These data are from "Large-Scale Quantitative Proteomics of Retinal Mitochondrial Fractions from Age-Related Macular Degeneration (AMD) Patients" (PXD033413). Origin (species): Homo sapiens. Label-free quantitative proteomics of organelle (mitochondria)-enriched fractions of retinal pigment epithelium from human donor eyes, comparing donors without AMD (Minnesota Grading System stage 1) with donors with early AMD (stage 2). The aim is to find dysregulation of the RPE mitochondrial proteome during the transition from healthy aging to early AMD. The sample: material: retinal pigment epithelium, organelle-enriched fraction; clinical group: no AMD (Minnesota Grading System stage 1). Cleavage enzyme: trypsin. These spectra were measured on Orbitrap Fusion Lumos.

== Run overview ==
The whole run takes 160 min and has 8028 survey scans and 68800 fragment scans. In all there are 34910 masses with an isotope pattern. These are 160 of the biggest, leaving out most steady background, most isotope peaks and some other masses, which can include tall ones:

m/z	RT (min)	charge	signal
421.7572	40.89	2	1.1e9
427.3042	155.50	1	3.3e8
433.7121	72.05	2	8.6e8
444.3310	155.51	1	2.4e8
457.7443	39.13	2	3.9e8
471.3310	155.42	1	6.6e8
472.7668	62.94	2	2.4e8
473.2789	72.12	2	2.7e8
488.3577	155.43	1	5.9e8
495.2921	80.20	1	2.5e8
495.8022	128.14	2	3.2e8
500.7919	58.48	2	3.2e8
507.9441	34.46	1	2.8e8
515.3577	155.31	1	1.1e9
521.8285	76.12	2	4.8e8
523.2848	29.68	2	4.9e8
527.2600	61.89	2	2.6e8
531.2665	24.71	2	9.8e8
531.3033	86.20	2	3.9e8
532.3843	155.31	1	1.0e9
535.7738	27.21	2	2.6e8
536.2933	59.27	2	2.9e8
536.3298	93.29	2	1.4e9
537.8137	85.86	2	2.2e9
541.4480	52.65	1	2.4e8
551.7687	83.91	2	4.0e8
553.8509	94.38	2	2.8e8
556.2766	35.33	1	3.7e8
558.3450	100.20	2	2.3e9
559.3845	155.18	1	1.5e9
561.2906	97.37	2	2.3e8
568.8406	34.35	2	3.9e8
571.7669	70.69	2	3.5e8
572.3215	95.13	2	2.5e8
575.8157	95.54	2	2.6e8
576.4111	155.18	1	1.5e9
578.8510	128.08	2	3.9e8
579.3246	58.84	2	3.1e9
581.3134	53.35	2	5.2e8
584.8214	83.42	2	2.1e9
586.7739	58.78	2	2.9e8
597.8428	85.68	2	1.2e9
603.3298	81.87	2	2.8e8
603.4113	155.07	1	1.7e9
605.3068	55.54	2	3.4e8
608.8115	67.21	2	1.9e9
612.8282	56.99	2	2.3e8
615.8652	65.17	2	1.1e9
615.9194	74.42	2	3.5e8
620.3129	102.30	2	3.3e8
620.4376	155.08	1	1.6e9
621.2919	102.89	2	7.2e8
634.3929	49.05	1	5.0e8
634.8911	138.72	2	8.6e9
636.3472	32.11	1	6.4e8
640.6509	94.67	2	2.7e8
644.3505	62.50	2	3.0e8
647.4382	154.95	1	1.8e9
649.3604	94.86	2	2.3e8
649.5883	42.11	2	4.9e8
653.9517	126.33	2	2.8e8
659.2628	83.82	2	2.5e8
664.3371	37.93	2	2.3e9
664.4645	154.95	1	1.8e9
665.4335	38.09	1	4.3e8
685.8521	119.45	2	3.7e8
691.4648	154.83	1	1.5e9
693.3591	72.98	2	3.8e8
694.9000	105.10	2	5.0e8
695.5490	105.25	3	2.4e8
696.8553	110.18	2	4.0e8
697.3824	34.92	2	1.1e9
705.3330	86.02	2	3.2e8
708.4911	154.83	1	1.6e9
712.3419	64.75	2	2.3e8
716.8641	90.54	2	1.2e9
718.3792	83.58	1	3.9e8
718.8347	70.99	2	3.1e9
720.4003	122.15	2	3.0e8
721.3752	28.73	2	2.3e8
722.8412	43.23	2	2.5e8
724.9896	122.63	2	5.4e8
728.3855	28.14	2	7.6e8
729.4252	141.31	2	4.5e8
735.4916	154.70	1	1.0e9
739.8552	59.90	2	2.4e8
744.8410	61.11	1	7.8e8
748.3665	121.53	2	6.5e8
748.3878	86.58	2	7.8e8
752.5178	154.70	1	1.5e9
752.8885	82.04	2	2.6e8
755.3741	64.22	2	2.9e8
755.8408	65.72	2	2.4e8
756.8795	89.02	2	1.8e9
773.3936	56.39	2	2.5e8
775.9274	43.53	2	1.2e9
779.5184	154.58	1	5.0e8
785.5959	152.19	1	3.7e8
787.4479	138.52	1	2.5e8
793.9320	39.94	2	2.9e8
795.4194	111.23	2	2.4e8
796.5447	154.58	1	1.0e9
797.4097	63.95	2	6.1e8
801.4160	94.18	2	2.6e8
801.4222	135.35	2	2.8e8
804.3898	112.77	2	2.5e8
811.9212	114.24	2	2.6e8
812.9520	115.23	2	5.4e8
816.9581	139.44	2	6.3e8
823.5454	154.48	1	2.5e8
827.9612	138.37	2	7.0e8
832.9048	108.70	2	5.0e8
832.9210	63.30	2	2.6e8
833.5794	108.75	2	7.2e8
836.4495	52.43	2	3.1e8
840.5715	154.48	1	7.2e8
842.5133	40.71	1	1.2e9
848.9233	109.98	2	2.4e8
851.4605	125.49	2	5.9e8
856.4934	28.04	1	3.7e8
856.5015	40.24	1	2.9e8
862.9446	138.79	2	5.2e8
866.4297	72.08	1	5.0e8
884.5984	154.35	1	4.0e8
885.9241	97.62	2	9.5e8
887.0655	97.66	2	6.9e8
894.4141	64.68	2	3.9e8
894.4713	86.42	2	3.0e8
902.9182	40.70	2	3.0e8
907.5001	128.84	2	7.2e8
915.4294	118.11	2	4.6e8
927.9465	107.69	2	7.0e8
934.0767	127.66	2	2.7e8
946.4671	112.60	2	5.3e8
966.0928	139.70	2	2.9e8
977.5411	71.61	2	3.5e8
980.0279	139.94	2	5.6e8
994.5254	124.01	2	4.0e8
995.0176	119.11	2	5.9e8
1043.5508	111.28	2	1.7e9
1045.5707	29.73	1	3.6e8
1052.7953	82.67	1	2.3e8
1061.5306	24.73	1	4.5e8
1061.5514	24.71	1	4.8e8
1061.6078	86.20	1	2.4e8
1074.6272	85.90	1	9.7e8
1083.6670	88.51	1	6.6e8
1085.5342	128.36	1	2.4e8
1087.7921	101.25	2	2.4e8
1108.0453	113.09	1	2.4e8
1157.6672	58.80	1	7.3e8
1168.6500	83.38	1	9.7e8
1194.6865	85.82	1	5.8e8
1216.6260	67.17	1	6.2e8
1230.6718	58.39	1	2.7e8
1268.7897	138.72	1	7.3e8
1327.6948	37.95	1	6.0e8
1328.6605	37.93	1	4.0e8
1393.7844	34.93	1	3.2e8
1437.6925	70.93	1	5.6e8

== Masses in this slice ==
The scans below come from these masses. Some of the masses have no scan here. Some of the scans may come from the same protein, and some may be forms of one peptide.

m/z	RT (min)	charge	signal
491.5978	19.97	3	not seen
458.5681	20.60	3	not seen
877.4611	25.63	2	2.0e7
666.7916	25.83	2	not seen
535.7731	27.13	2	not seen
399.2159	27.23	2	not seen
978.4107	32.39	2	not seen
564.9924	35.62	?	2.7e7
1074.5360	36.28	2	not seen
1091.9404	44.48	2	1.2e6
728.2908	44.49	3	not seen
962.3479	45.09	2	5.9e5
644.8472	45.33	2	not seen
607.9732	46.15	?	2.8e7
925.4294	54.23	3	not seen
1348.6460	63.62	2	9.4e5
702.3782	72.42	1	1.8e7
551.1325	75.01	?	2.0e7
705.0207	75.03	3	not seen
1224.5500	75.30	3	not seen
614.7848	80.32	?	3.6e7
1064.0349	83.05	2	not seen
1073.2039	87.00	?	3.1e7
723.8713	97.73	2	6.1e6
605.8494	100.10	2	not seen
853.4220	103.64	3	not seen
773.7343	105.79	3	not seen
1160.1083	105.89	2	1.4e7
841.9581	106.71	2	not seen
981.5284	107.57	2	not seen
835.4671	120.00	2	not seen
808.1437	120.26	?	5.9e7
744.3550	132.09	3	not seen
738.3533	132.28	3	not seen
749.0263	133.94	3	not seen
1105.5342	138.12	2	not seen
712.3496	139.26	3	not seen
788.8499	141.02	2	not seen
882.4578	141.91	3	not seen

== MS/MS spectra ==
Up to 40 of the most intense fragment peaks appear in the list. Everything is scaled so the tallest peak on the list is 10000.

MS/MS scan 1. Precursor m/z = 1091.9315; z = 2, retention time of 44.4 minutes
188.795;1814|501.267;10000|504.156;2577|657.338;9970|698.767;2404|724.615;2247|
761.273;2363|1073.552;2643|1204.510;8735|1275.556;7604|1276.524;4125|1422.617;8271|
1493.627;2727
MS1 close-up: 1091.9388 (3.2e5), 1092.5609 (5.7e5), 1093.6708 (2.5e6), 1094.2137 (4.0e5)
Explained peaks: 657.338 is y5, 1204.510 is y10, 1275.556 is y11, 1422.617 is y12, 1493.627 is y13, 504.156 is b5, 761.273 is b8
First choice: DGSDEDAAFAGC(+57.02)SQDPEFHK (prob. 90%)
Protein: Sortilin-related receptor (SORL1, Q92673)

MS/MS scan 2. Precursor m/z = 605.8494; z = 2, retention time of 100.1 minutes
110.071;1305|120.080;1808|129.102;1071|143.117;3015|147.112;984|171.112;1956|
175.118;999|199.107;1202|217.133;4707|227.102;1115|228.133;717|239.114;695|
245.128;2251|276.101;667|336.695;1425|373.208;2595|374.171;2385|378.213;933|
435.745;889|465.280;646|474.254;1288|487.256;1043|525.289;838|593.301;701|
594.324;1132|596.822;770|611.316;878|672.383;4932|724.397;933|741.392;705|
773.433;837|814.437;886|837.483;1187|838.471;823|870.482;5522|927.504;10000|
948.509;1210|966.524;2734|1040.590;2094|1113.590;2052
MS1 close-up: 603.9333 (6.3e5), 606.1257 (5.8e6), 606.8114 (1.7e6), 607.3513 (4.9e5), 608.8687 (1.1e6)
Explained peaks: 175.118 is y1, 672.383 is y5, 336.695 is y5 2+, 773.433 is y6, 870.482 is y7, 435.745 is y7 2+, 927.504 is y8, 1040.590 is y9, 171.112 is b2, 378.213 is y6-H2O 2+, 143.117 is a2, 199.107 is PT internal
First choice: GIIGPTPWLTR (prob. 99%)
Protein: Retinol dehydrogenase 5 (RDH5, Q92781)

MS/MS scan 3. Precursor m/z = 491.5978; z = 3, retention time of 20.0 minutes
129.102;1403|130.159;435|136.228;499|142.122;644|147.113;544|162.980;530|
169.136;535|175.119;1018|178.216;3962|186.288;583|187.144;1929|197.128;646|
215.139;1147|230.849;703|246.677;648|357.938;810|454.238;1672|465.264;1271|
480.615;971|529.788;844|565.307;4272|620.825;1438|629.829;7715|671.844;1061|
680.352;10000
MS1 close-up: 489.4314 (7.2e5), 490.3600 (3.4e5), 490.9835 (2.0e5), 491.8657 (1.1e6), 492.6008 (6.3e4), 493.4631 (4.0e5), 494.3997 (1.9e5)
Explained peaks: 175.119 is y1, 465.264 is y7 2+, 529.788 is y8 2+, 565.307 is y9 2+, 629.829 is y10 2+, 680.352 is y11 2+, 215.139 is b2, 620.825 is y10-H2O 2+, 671.844 is y11-NH3 2+, 197.128 is b2-H2O, 187.144 is a2
First choice: ITEAEKNERVQR (prob. 99%)
Protein: Ezrin (EZR, P15311)

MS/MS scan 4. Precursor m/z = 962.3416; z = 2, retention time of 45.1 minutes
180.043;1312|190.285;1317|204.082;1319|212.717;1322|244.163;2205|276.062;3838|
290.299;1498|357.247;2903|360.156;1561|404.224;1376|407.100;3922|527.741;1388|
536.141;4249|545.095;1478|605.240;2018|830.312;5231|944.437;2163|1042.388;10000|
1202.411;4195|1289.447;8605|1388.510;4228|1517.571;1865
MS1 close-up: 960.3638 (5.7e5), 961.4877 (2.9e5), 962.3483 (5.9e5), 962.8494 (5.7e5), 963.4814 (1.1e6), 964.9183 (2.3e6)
Explained peaks: 830.312 is y6, 1042.388 is y8, 1202.411 is y9, 1289.447 is y10, 1388.510 is y11, 1517.571 is y12, 276.062 is b2, 407.100 is b3, 536.141 is b4, 360.156 is MEV internal
First choice: C(+57.02)DMEVSC(+57.02)PDGYTC(+57.02)C(+57.02)R(+14.02) (prob. 35%) or anything else (prob. 65%)
Protein: Progranulin (GRN, P28799), if the peptide is right

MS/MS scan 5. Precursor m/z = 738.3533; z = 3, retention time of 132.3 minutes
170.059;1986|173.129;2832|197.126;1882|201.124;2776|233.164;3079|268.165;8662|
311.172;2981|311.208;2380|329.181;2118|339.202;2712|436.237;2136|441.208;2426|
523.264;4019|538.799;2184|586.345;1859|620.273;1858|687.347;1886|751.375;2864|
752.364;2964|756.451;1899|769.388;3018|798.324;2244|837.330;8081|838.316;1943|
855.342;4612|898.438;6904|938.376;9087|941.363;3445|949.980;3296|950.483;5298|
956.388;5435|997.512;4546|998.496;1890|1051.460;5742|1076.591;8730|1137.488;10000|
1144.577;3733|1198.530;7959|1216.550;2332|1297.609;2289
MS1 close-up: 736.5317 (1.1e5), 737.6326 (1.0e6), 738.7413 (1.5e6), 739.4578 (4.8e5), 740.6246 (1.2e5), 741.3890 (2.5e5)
Explained peaks: none made
First choice: unassigned

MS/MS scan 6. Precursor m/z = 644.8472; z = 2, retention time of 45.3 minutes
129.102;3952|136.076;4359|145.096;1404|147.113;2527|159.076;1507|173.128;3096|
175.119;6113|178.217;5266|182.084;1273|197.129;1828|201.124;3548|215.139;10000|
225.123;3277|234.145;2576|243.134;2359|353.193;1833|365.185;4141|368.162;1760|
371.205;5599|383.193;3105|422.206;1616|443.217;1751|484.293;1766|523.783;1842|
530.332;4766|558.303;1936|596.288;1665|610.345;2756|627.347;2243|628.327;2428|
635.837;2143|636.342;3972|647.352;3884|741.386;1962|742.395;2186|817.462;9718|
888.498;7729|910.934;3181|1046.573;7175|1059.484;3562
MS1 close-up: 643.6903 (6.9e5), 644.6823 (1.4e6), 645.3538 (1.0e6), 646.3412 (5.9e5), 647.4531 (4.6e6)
Explained peaks: 147.113 is y1, 234.145 is y2, 371.205 is y3, 484.293 is y4, 647.352 is y5, 817.462 is y7, 888.498 is y8, 1046.573 is y10, 523.783 is y10 2+, 243.134 is b2, 129.102 is y1-H2O, 353.193 is y3-H2O, 225.123 is b2-H2O, 383.193 is b4-H2O, 215.139 is a2, 635.837 is p-H2O 2+, 636.342 is p-NH3 2+, 159.076 is GT internal, 136.076 is immonium Y
First choice: ELGTAGLYLHSK (prob. 99%)
Protein: Isoform 3 of Microtubule-associated protein 4 (MAP4, P27816-3)

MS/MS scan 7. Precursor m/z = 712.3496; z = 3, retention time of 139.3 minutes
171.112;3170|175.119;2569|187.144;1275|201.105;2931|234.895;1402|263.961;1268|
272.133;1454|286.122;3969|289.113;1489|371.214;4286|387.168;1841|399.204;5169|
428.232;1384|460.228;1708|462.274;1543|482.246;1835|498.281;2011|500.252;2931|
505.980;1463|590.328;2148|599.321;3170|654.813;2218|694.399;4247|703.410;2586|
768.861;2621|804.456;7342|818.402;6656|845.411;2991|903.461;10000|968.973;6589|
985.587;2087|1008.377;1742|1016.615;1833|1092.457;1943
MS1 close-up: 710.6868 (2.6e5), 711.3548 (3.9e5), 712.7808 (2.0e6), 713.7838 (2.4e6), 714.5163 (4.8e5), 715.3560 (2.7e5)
Explained peaks: none made
First choice: no confident match

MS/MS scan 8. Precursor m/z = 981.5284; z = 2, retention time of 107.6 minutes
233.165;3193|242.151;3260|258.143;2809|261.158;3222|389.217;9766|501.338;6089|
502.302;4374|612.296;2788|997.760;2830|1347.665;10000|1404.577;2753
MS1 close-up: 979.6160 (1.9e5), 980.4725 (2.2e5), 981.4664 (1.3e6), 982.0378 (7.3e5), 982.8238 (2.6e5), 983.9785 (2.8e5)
Explained peaks: 501.338 is y4, 1347.665 is y12, 261.158 is b2, 389.217 is b3, 502.302 is b4, 258.143 is y2-NH3, 233.165 is a2, 242.151 is IQ internal
First choice: FIQLLSDQSDQSVLIQK (prob. 90%)
Protein: Importin-7 (IPO7, O95373)

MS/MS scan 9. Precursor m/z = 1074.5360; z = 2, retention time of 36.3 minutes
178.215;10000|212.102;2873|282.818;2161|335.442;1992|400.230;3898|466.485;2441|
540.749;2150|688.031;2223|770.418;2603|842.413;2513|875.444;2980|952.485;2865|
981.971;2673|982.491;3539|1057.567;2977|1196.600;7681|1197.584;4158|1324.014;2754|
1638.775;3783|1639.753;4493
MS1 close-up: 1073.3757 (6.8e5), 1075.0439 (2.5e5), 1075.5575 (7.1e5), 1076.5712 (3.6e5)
Explained peaks: 400.230 is y3, 770.418 is y7, 1196.600 is y11, 1638.775 is y15, 981.971 is y18 2+, 952.485 is b9
First choice: GKPNIGQEQPVDDAAEVPQR (prob. 90%)
Protein: Protein OS-9 (OS9, Q13438)

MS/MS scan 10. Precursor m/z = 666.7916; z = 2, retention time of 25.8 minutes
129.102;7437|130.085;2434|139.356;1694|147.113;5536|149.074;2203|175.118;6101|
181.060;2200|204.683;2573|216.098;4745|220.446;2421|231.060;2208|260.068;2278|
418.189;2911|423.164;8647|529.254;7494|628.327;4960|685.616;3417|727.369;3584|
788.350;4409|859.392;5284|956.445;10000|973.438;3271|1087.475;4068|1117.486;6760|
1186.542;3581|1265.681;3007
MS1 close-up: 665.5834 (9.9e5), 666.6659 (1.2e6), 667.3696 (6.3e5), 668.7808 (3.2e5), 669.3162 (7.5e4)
Explained peaks: 529.254 is y4, 628.327 is y5, 788.350 is y6, 859.392 is y7, 973.438 is y8, 1117.486 is y10, 216.098 is b2
First choice: NTGSNAC(+57.02)VPRPC(+57.02) (prob. 99%)
Protein: Sortilin-related receptor (SORL1, Q92673)

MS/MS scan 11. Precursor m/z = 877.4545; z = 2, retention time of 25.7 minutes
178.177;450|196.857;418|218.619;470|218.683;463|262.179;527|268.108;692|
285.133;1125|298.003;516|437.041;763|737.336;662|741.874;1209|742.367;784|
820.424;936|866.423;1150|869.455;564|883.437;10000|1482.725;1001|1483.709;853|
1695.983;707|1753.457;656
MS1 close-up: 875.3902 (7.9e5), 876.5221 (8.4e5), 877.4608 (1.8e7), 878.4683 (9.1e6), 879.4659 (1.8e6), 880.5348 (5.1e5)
Explained peaks: 869.455 is y7, 1482.725 is b14
First choice: (+42.01)-MAAVQVVGSWPSVQPR (prob. 40%) or anything else (prob. 60%)
Protein: HEAT repeat-containing protein 6 (HEATR6, Q6AI08), if the peptide is right

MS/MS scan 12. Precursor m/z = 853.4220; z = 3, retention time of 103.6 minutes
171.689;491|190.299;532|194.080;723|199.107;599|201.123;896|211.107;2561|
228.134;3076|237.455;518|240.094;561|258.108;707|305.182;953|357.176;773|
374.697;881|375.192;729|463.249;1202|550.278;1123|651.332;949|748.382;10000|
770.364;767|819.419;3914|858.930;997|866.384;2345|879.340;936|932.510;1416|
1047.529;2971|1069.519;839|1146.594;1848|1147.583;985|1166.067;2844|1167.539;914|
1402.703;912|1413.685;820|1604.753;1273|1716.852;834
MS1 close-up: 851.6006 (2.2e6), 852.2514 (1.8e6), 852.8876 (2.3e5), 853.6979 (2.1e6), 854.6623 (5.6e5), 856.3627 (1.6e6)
Explained peaks: 305.182 is y3, 463.249 is y5, 550.278 is y6, 651.332 is y7, 748.382 is y8, 374.697 is y8 2+, 819.419 is y9, 932.510 is y10, 1069.519 is y11, 1402.703 is y14, 1716.852 is y17, 858.930 is y17 2+, 1166.067 is y23 2+, 228.134 is b2, 357.176 is b3, 201.123 is y2-NH3, 211.107 is b2-NH3, 199.107 is PT internal, 258.108 is QE internal
First choice: VQETGDIVISNAYVDLAPTSGTSAK + a sodium ion in place of a proton (+21.982 Da) (site open) (prob. 90%)
Protein: Peroxisomal multifunctional enzyme type 2 (HSD17B4, P51659)

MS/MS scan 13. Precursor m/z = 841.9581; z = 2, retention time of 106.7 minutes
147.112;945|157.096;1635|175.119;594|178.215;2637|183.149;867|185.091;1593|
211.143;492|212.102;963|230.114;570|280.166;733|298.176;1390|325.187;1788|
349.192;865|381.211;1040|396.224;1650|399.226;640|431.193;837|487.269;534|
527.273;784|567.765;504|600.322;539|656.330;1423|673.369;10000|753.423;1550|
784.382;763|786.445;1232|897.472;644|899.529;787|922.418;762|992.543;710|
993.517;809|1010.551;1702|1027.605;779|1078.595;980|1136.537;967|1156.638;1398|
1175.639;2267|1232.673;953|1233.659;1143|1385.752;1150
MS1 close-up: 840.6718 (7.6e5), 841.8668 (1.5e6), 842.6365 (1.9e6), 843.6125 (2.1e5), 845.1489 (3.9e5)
Explained peaks: 147.112 is y1, 349.192 is y3, 673.369 is y6, 786.445 is y7, 899.529 is y8, 1027.605 is y9, 1156.638 is y10, 1385.752 is y12, 185.091 is b2, 298.176 is b3, 399.226 is b4, 527.273 is b5, 656.330 is b6, 784.382 is b7, 897.472 is b8, 1010.551 is b9, 280.166 is b3-H2O, 381.211 is b4-H2O, 992.543 is b9-H2O, 993.517 is b9-NH3, 157.096 is a2, 183.149 is PL-CO internal, 211.143 is PL internal, 212.102 is PN internal, 230.114 is TQ internal, 325.187 is IPN internal, 396.224 is PNLA internal
First choice: SPLTQEQLIPNLAMK (prob. 99%)
Protein: E3 ubiquitin-protein ligase CHIP (STUB1, Q9UNE7)

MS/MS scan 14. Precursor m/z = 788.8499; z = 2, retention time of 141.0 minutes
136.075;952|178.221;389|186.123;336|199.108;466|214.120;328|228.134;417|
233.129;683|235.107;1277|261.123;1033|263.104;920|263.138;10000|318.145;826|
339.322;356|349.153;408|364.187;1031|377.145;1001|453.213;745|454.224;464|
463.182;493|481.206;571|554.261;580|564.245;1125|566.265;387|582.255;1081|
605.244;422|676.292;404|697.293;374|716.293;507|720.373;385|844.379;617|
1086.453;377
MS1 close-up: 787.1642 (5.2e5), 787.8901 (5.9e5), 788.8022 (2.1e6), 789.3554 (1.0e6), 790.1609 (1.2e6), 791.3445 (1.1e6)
Explained peaks: 263.138 is y2, 364.187 is y3, 844.379 is y7, 263.104 is b2, 377.145 is b3, 566.265 is y5-H2O, 716.293 is b7-NH3, 235.107 is a2, 349.153 is a3, 199.108 is TP internal, 228.134 is NL internal, 233.129 is PY-CO internal, 261.123 is PY internal, 318.145 is PYG internal, 481.206 is PYGY internal, 582.255 is PYGYT internal, 136.075 is immonium Y
First choice: DFNLDGAPYGYTPF (prob. 80%) or anything else (prob. 20%)
Protein: UDP-glucose:glycoprotein glucosyltransferase 1 (UGGT1, Q9NYU2), if the peptide is right

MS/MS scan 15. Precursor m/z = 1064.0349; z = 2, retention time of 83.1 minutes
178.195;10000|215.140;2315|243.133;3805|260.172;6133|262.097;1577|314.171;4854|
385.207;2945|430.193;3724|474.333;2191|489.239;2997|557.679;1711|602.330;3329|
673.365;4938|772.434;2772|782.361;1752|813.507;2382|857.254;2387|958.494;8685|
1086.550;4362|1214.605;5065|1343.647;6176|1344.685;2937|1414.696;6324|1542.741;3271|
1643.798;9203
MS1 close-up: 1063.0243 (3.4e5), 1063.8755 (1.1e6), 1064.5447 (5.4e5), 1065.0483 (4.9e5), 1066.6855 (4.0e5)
Explained peaks: 260.172 is y2, 489.239 is y4, 602.330 is y5, 673.365 is y6, 772.434 is y7, 958.494 is y9, 1086.550 is y10, 1214.605 is y11, 1343.647 is y12, 1414.696 is y13, 1542.741 is y14, 1643.798 is y15, 243.133 is b2, 314.171 is b3, 385.207 is b4, 215.140 is a2, 430.193 is TQAE internal
First choice: LEAAVTQAEQQGEVALNDAR(+14.02) (prob. 85%) or anything else (prob. 15%)

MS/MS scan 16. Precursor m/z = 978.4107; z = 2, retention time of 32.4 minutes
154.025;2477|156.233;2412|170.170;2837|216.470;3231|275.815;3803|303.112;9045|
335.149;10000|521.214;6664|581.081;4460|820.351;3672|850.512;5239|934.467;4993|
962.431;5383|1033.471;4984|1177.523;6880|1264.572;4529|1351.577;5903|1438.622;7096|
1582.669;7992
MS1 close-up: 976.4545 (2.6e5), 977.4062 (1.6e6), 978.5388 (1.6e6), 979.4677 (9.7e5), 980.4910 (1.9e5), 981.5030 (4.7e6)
Explained peaks: 335.149 is y2, 521.214 is y4, 820.351 is y7, 962.431 is y9, 1033.471 is y10, 1177.523 is y12, 1264.572 is y13, 1351.577 is y14, 1438.622 is y15, 1582.669 is y17, 303.112 is b3
First choice: C(+57.02)AAAGSSSSGSAAAALDADC(+57.02)R (prob. 99%)
Protein: Lysophosphatidylserine lipase ABHD12 (ABHD12, Q8N2K0)

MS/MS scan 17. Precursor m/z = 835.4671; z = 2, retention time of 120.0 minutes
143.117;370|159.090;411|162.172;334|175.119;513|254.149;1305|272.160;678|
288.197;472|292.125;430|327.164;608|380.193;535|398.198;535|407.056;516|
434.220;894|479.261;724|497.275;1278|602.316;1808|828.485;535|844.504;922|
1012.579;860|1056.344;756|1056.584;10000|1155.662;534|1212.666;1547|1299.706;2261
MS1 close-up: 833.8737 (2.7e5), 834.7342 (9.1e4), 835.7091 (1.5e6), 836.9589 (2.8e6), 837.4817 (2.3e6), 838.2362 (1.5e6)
Explained peaks: 175.119 is y1, 434.220 is y3, 844.504 is y7, 1056.584 is y9, 1155.662 is y10, 1212.666 is y11, 1299.706 is y12, 272.160 is b3, 254.149 is b3-H2O, 497.275 is b6-H2O, 143.117 is a2
First choice: AVTVSGVPDAIILC(+57.02)VR (prob. 99%)
Protein: Poly(rC)-binding protein 4 (PCBP4, P57723)

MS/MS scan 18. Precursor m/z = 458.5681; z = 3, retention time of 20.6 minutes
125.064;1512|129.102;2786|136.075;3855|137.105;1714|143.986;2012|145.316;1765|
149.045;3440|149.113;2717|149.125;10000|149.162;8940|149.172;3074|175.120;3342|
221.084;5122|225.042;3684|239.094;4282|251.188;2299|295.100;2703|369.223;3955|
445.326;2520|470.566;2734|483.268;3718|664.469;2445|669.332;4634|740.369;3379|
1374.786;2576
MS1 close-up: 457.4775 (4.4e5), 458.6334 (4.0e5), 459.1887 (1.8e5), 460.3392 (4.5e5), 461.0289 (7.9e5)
Explained peaks: 175.120 is y1, 369.223 is y3, 483.268 is y4, 669.332 is y6, 740.369 is y7
First choice: KHAEAPAGENPPR (prob. 90%)
Protein: Capping protein-inhibiting regulator of actin dynamics (CRACD, Q6ZU35)

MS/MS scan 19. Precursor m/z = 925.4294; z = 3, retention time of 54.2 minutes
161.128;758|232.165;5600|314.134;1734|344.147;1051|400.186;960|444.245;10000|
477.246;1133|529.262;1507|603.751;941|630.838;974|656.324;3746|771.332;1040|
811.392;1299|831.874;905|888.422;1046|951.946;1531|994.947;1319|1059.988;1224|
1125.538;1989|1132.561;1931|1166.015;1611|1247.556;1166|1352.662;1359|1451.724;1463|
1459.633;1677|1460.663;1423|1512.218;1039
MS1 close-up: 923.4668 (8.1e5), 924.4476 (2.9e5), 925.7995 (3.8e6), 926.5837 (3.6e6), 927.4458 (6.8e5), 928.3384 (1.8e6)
Explained peaks: none made
First choice: not identified

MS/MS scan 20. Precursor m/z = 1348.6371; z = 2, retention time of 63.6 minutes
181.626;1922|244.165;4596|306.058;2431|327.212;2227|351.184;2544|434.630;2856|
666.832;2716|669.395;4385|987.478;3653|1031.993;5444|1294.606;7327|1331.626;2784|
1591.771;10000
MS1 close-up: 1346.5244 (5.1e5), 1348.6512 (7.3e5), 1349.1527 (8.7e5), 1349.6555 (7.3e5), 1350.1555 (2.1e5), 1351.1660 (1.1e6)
Explained peaks: 244.165 is y2, 669.395 is y6, 987.478 is y9, 1294.606 is y12, 1591.771 is y15, 1031.993 is y20 2+
First choice: TASISSSPSEGTPTVGSYGC(+57.02)TPQSLPK (prob. 60%) or anything else (prob. 40%)
Protein: La-related protein 1 (LARP1, Q6PKG0), if the peptide is right

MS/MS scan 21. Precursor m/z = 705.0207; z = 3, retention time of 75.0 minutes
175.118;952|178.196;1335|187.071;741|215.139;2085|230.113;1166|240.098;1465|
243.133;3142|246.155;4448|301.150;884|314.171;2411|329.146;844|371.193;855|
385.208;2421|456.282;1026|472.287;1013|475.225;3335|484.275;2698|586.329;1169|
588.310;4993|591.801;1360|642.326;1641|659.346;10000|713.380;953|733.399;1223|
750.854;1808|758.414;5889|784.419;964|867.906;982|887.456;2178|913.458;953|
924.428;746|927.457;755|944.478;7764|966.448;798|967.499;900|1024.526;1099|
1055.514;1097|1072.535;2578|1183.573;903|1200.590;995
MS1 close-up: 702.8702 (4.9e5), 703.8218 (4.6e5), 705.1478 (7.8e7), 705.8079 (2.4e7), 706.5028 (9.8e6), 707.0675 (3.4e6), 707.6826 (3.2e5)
Relative to scan 15, the neutral mass is about 14.01 Da lighter. The peaks in common include scan 15's b2, b3 and b4. Shifted by that mass: that scan's y2 to 246.155, y4 to 475.225, y5 to 588.310, y6 to 659.346, y7 to 758.414.
Explained peaks: 175.118 is y1, 246.155 is y2, 475.225 is y4, 588.310 is y5, 659.346 is y6, 758.414 is y7, 887.456 is y8, 944.478 is y9, 1072.535 is y10, 1200.590 is y11, 243.133 is b2, 314.171 is b3, 385.208 is b4, 484.275 is b5, 713.380 is b7, 784.419 is b8, 913.458 is b9, 371.193 is y7-NH3 2+, 927.457 is y9-NH3, 1055.514 is y10-NH3, 1183.573 is y11-NH3, 591.801 is y11-H2O 2+, 215.139 is a2, 456.282 is a5, 187.071 is GE internal, 230.113 is TQ internal, 301.150 is TQA internal, 329.146 is QAE internal
First choice: LEAAVTQAEQQGEVALNDAR (prob. 99%)
Probably mixed in: GLTEGLHGFHVHEFGDNTAGC(+57.02)TSAGPHFNPLSR (5+, m/z 704.73): 472.287 is y4, 586.329 is y5, 733.399 is y6, 1024.526 is y9

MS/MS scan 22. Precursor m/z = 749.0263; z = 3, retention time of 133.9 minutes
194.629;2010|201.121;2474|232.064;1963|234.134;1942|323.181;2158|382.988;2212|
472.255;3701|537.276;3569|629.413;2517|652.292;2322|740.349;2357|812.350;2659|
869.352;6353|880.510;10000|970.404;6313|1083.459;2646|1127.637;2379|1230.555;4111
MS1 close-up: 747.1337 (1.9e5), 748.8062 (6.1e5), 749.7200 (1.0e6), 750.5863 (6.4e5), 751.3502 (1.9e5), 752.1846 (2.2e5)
Explained peaks: 537.276 is y5, 869.352 is y8, 970.404 is y9, 1230.555 is y11
First choice: QSLPASNAFVFITGC(+57.02)DSGFGR(+14.02) (prob. 35%) or anything else (prob. 65%)
Protein: Retinol dehydrogenase 5 (RDH5, Q92781), if the peptide is right

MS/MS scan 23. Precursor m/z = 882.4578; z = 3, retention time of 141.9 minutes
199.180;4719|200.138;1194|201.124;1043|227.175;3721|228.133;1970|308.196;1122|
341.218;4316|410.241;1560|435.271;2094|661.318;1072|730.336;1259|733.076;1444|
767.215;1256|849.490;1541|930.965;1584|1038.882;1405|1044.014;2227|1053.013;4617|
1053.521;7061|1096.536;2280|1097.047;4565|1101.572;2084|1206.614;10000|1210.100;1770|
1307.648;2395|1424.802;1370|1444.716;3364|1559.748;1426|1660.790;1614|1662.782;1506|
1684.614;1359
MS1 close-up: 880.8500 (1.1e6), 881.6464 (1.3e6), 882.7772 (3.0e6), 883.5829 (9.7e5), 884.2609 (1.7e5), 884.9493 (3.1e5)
Explained peaks: 435.271 is y3, 849.490 is y7, 1206.614 is y10, 1307.648 is y11, 1444.716 is y12, 1559.748 is y13, 1660.790 is y14, 930.965 is y16 2+, 1053.013 is y18 2+, 1096.536 is y19 2+, 1210.100 is y21 2+, 227.175 is b2, 341.218 is b3, 1044.014 is y18-H2O 2+, 1097.047 is b20-H2O 2+, 199.180 is a2, 200.138 is LN-CO internal, 201.124 is LS internal, 228.133 is LN internal, 661.318 is PFTVTD internal, 1053.521 is y18 2+ isotope
First choice: ILNLSPFTVTDHTPMETVVDIFR (prob. 99%)
Protein: H(+)/Cl(-) exchange transporter 4 (CLCN4, P51793)

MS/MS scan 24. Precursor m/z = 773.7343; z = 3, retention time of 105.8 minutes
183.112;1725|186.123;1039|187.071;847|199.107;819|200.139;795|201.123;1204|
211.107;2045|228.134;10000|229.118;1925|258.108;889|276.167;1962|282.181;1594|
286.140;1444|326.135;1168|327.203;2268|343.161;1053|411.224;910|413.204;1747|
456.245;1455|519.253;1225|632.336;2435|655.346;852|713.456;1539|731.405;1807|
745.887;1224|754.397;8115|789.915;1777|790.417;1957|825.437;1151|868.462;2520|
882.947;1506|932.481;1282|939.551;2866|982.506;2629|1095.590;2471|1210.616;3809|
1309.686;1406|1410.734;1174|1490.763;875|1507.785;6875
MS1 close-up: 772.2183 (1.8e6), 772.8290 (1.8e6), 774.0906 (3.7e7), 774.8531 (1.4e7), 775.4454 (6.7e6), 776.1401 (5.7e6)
Explained peaks: 276.167 is y2, 519.253 is y4, 632.336 is y5, 731.405 is y6, 868.462 is y7, 982.506 is y8, 1095.590 is y9, 1210.616 is y10, 1309.686 is y11, 655.346 is y11 2+, 1410.734 is y12, 1507.785 is y13, 754.397 is y13 2+, 789.915 is y14 2+, 825.437 is y15 2+, 882.947 is y16 2+, 932.481 is y17 2+, 228.134 is b2, 327.203 is b3, 456.245 is b4, 1490.763 is y13-NH3, 745.887 is y13-NH3 2+, 211.107 is b2-NH3, 200.139 is a2, 183.112 is TV-H2O internal, 187.071 is DA internal, 199.107 is PT internal, 201.123 is TV internal, 229.118 is VE internal, 258.108 is DAA internal, 286.140 is VDA internal, 343.161 is NVE internal, 413.204 is PTVD internal, 790.417 is y14 2+ isotope
First choice: LNVEVDAAPTVDLNHVLNETR (prob. 99%)

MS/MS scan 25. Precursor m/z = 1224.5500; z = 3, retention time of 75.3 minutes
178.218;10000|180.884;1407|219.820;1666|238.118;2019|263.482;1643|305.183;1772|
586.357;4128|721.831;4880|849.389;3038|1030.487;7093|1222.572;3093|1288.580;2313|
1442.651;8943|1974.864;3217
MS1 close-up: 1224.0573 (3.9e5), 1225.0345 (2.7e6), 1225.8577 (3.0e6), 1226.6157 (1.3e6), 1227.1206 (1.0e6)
Explained peaks: none made
First choice: unassigned

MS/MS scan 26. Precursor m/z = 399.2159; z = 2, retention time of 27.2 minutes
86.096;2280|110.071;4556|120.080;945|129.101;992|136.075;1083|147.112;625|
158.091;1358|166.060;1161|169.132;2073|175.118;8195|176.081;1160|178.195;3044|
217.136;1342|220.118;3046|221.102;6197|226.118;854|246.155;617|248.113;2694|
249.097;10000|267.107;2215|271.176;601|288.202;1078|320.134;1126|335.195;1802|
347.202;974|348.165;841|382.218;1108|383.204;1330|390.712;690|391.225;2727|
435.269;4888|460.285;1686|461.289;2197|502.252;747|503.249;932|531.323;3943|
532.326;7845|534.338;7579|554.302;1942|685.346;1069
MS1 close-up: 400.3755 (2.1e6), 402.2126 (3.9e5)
Explained peaks: 175.118 is y1, 246.155 is y2, 347.202 is y3, 460.285 is y4, 531.323 is y5, 267.107 is b2, 226.118 is b4 2+, 158.091 is y1-NH3, 249.097 is b2-H2O, 320.134 is b3-H2O, 86.096 is immonium L/I, 110.071 is immonium H
First choice: EHALTAR (prob. 99%)
Protein: Retinol dehydrogenase 5 (RDH5, Q92781)

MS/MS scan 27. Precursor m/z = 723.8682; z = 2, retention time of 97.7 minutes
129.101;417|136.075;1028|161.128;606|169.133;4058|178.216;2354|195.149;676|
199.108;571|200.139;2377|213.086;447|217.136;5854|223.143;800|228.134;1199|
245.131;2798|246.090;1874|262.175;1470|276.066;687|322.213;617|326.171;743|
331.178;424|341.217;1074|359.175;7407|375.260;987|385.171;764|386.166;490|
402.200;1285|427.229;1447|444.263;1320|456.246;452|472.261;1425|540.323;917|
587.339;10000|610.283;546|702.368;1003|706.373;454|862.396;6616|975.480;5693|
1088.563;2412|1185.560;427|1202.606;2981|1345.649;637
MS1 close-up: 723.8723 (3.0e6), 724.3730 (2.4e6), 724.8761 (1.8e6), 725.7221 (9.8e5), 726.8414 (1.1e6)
Explained peaks: none made
First choice: no reliable match

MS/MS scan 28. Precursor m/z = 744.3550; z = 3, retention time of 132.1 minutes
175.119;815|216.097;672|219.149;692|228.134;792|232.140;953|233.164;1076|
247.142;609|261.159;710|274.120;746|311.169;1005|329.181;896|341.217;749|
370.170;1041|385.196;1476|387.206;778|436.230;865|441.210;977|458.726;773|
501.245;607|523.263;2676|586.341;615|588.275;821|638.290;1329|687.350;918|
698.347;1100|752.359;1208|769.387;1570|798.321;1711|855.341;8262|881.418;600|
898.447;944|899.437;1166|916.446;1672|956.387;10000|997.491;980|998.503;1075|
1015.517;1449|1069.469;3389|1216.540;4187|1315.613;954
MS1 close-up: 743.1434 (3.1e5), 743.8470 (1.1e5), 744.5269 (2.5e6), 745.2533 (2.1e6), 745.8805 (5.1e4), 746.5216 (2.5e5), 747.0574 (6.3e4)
Explained peaks: 175.119 is y1, 232.140 is y2, 436.230 is y4, 523.263 is y5, 638.290 is y6, 798.321 is y7, 855.341 is y8, 956.387 is y9, 1069.469 is y10, 1216.540 is y11, 1315.613 is y12, 216.097 is b2, 329.181 is b3, 698.347 is b7, 769.387 is b8, 916.446 is b9, 1015.517 is b10, 311.169 is b3-H2O, 752.359 is b8-NH3, 898.447 is b9-H2O, 998.503 is b10-NH3, 219.149 is FV-CO internal, 233.164 is FI-CO internal, 247.142 is FV internal, 261.159 is FI internal, 370.170 is PASN internal, 441.210 is PASNA internal, 588.275 is PASNAF internal
First choice: QSLPASNAFVFITGC(+57.02)DSGFGR (prob. 99%)
Protein: Retinol dehydrogenase 5 (RDH5, Q92781)

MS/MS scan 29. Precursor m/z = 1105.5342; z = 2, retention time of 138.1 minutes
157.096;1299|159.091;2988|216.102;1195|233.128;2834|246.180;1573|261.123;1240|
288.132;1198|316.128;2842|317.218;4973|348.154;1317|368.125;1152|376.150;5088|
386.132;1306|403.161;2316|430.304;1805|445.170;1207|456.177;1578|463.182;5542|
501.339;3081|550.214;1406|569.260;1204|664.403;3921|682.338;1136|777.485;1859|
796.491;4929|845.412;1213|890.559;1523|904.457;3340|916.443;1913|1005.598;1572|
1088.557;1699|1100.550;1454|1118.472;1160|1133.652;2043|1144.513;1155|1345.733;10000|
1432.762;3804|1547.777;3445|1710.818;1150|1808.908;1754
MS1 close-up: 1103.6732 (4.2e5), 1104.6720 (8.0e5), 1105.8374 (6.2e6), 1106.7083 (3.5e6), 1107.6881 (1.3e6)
Explained peaks: none made
First choice: no reliable match

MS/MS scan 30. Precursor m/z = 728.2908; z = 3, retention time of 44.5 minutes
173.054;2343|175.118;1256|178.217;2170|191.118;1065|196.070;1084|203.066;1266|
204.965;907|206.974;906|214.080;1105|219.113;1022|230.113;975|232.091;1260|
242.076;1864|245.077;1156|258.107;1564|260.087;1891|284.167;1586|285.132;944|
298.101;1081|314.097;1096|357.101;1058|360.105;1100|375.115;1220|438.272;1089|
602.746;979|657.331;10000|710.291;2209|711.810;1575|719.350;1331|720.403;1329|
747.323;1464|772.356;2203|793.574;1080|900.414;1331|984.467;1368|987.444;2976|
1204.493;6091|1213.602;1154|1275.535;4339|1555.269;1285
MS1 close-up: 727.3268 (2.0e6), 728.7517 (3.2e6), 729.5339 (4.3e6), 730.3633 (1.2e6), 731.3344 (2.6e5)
Same neutral mass as scan 1, in a different charge state and at about the same time. The peaks in common include scan 1's y5, y10 and y11.
Explained peaks: 284.167 is y2, 657.331 is y5, 772.356 is y6, 900.414 is y7, 987.444 is y8, 1204.493 is y10, 602.746 is y10 2+, 1275.535 is y11, 711.810 is y12 2+, 747.323 is y13 2+, 173.054 is b2, 260.087 is b3, 375.115 is b4, 242.076 is b3-H2O, 357.101 is b4-H2O, 232.091 is a3, 191.118 is AF-CO internal, 203.066 is SD internal, 219.113 is AF internal, 245.077 is DE internal, 258.107 is DAA internal, 285.132 is FH internal
First choice: DGSDEDAAFAGC(+57.02)SQDPEFHK (prob. 99%)
Protein: Sortilin-related receptor (SORL1, Q92673)

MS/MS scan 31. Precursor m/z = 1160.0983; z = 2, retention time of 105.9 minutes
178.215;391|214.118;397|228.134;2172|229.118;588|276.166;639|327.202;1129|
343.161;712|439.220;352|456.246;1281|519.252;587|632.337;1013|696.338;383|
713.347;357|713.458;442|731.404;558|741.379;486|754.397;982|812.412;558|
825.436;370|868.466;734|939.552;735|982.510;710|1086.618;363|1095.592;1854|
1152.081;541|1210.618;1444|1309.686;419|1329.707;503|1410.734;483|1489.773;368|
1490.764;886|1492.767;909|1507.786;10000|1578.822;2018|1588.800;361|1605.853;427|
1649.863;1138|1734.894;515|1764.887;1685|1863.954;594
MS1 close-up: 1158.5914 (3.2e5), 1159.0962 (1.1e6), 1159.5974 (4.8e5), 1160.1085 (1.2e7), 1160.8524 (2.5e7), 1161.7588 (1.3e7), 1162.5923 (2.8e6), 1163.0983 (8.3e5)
The same neutral mass as scan 24, at another charge and at about the same time. Shared peaks include scan 24's y8, y9, y10, y11, y12, y13, y13 2+ and y15 2+.
Explained peaks: 276.166 is y2, 519.252 is y4, 632.337 is y5, 731.404 is y6, 868.466 is y7, 982.510 is y8, 1095.592 is y9, 1210.618 is y10, 1309.686 is y11, 1410.734 is y12, 1507.786 is y13, 754.397 is y13 2+, 1578.822 is y14, 1649.863 is y15, 825.436 is y15 2+, 1764.887 is y16, 1863.954 is y17, 228.134 is b2, 327.202 is b3, 456.246 is b4, 741.379 is b7, 812.412 is b8, 1588.800 is b15, 1489.773 is y13-H2O, 1490.764 is y13-NH3, 439.220 is b4-NH3, 214.118 is NV internal, 229.118 is VE internal, 343.161 is NVE internal
First choice: LNVEVDAAPTVDLNHVLNETR (prob. 99%)
Probably mixed in: QETEVELYNEFPEPIKLDK (2+, m/z 1161.08): 713.458 is y6, 939.552 is y8, 1086.618 is y9, 1329.707 is y11, 1492.767 is y12, 1605.853 is y13, 1734.894 is y14

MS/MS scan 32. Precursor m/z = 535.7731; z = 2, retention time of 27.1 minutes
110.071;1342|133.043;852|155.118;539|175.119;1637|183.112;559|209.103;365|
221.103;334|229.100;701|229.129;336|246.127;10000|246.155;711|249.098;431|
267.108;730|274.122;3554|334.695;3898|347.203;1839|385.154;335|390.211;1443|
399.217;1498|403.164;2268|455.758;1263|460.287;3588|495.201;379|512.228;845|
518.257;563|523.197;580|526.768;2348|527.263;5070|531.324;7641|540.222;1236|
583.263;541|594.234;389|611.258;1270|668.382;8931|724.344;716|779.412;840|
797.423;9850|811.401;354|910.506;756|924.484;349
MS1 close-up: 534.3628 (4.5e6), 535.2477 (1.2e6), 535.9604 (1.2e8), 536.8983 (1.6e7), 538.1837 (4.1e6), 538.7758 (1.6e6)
Against scan 26, the neutral mass is about 273.11 Da heavier. Shared peaks include scan 26's y1, y2, y3, y4 and y5. Moved by the same mass: scan 26's b2 to 540.222 (b4 here).
Explained peaks: 175.119 is y1, 246.155 is y2, 347.203 is y3, 460.287 is y4, 531.324 is y5, 668.382 is y6, 334.695 is y6 2+, 797.423 is y7, 399.217 is y7 2+, 910.506 is y8, 455.758 is y8 2+, 274.122 is b2, 403.164 is b3, 540.222 is b4, 611.258 is b5, 724.344 is b6, 229.129 is y2-NH3, 779.412 is y7-H2O, 390.211 is y7-H2O 2+, 385.154 is b3-H2O, 133.043 is a1, 246.127 is a2, 512.228 is a4, 583.263 is a5, 526.768 is p-H2O 2+, 527.263 is p-NH3 2+, 209.103 is HA internal, 249.098 is EH-H2O internal, 267.108 is EH internal, 110.071 is immonium H
First choice: C(+57.02)LEHALTAR (prob. 99%)
Protein: Retinol dehydrogenase 5 (RDH5, Q92781)

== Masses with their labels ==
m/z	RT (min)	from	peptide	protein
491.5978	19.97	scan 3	ITEAEKNERVQR	EZR
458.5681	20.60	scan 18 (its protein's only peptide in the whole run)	KHAEAPAGENPPR	CRACD (rests on one peptide)
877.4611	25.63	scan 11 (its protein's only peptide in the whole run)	(+42.01)-MAAVQVVGSWPSVQPR (only a guess)	HEATR6, if the peptide is right (rests on one peptide)
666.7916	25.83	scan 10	NTGSNAC(+57.02)VPRPC(+57.02)	SORL1
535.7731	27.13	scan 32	C(+57.02)LEHALTAR	RDH5
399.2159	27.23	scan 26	EHALTAR	RDH5
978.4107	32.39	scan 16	C(+57.02)AAAGSSSSGSAAAALDADC(+57.02)R	ABHD12
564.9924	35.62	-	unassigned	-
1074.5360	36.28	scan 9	GKPNIGQEQPVDDAAEVPQR	OS9
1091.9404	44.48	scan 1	DGSDEDAAFAGC(+57.02)SQDPEFHK	SORL1
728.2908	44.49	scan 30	DGSDEDAAFAGC(+57.02)SQDPEFHK	SORL1
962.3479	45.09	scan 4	C(+57.02)DMEVSC(+57.02)PDGYTC(+57.02)C(+57.02)R(+14.02) (only a guess)	GRN, if the peptide is right
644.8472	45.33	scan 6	ELGTAGLYLHSK	MAP4
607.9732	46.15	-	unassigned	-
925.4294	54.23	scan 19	unassigned	-
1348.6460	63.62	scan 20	TASISSSPSEGTPTVGSYGC(+57.02)TPQSLPK (uncertain)	LARP1, if the peptide is right
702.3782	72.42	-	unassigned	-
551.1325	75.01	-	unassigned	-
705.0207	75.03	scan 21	LEAAVTQAEQQGEVALNDAR	-
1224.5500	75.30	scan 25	unassigned	-
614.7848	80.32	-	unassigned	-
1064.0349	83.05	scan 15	LEAAVTQAEQQGEVALNDAR(+14.02)	-
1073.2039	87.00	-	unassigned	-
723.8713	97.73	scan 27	unassigned	-
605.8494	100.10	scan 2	GIIGPTPWLTR	RDH5
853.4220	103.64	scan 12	VQETGDIVISNAYVDLAPTSGTSAK, carrying a sodium ion in place of a proton (+21.982 Da) at an undetermined site	HSD17B4
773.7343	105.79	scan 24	LNVEVDAAPTVDLNHVLNETR	-
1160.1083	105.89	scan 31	LNVEVDAAPTVDLNHVLNETR	-
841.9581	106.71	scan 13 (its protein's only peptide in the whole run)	SPLTQEQLIPNLAMK	STUB1 (rests on one peptide)
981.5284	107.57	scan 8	FIQLLSDQSDQSVLIQK	IPO7
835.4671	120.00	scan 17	AVTVSGVPDAIILC(+57.02)VR	PCBP4
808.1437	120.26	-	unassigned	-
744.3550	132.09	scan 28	QSLPASNAFVFITGC(+57.02)DSGFGR	RDH5
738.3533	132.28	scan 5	unassigned	-
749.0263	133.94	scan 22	QSLPASNAFVFITGC(+57.02)DSGFGR(+14.02) (only a guess)	RDH5, if the peptide is right
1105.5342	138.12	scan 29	unassigned	-
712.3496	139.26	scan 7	unassigned	-
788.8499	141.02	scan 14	DFNLDGAPYGYTPF (uncertain)	UGGT1, if the peptide is right
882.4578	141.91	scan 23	ILNLSPFTVTDHTPMETVVDIFR	CLCN4

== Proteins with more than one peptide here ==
- Scans 1, 10 and 30: 2 peptides of Sortilin-related receptor (SORL1, Q92673). These scans cover residues 1015-1026 and 1304-1323 of its 2214 residues.
- Scans 2, 26, 28 and 32: 4 peptides of Retinol dehydrogenase 5 (RDH5, Q92781). These scans cover residues 22-42, 116-126 and 267-275 of its 318 residues. Scan 22 may belong here too.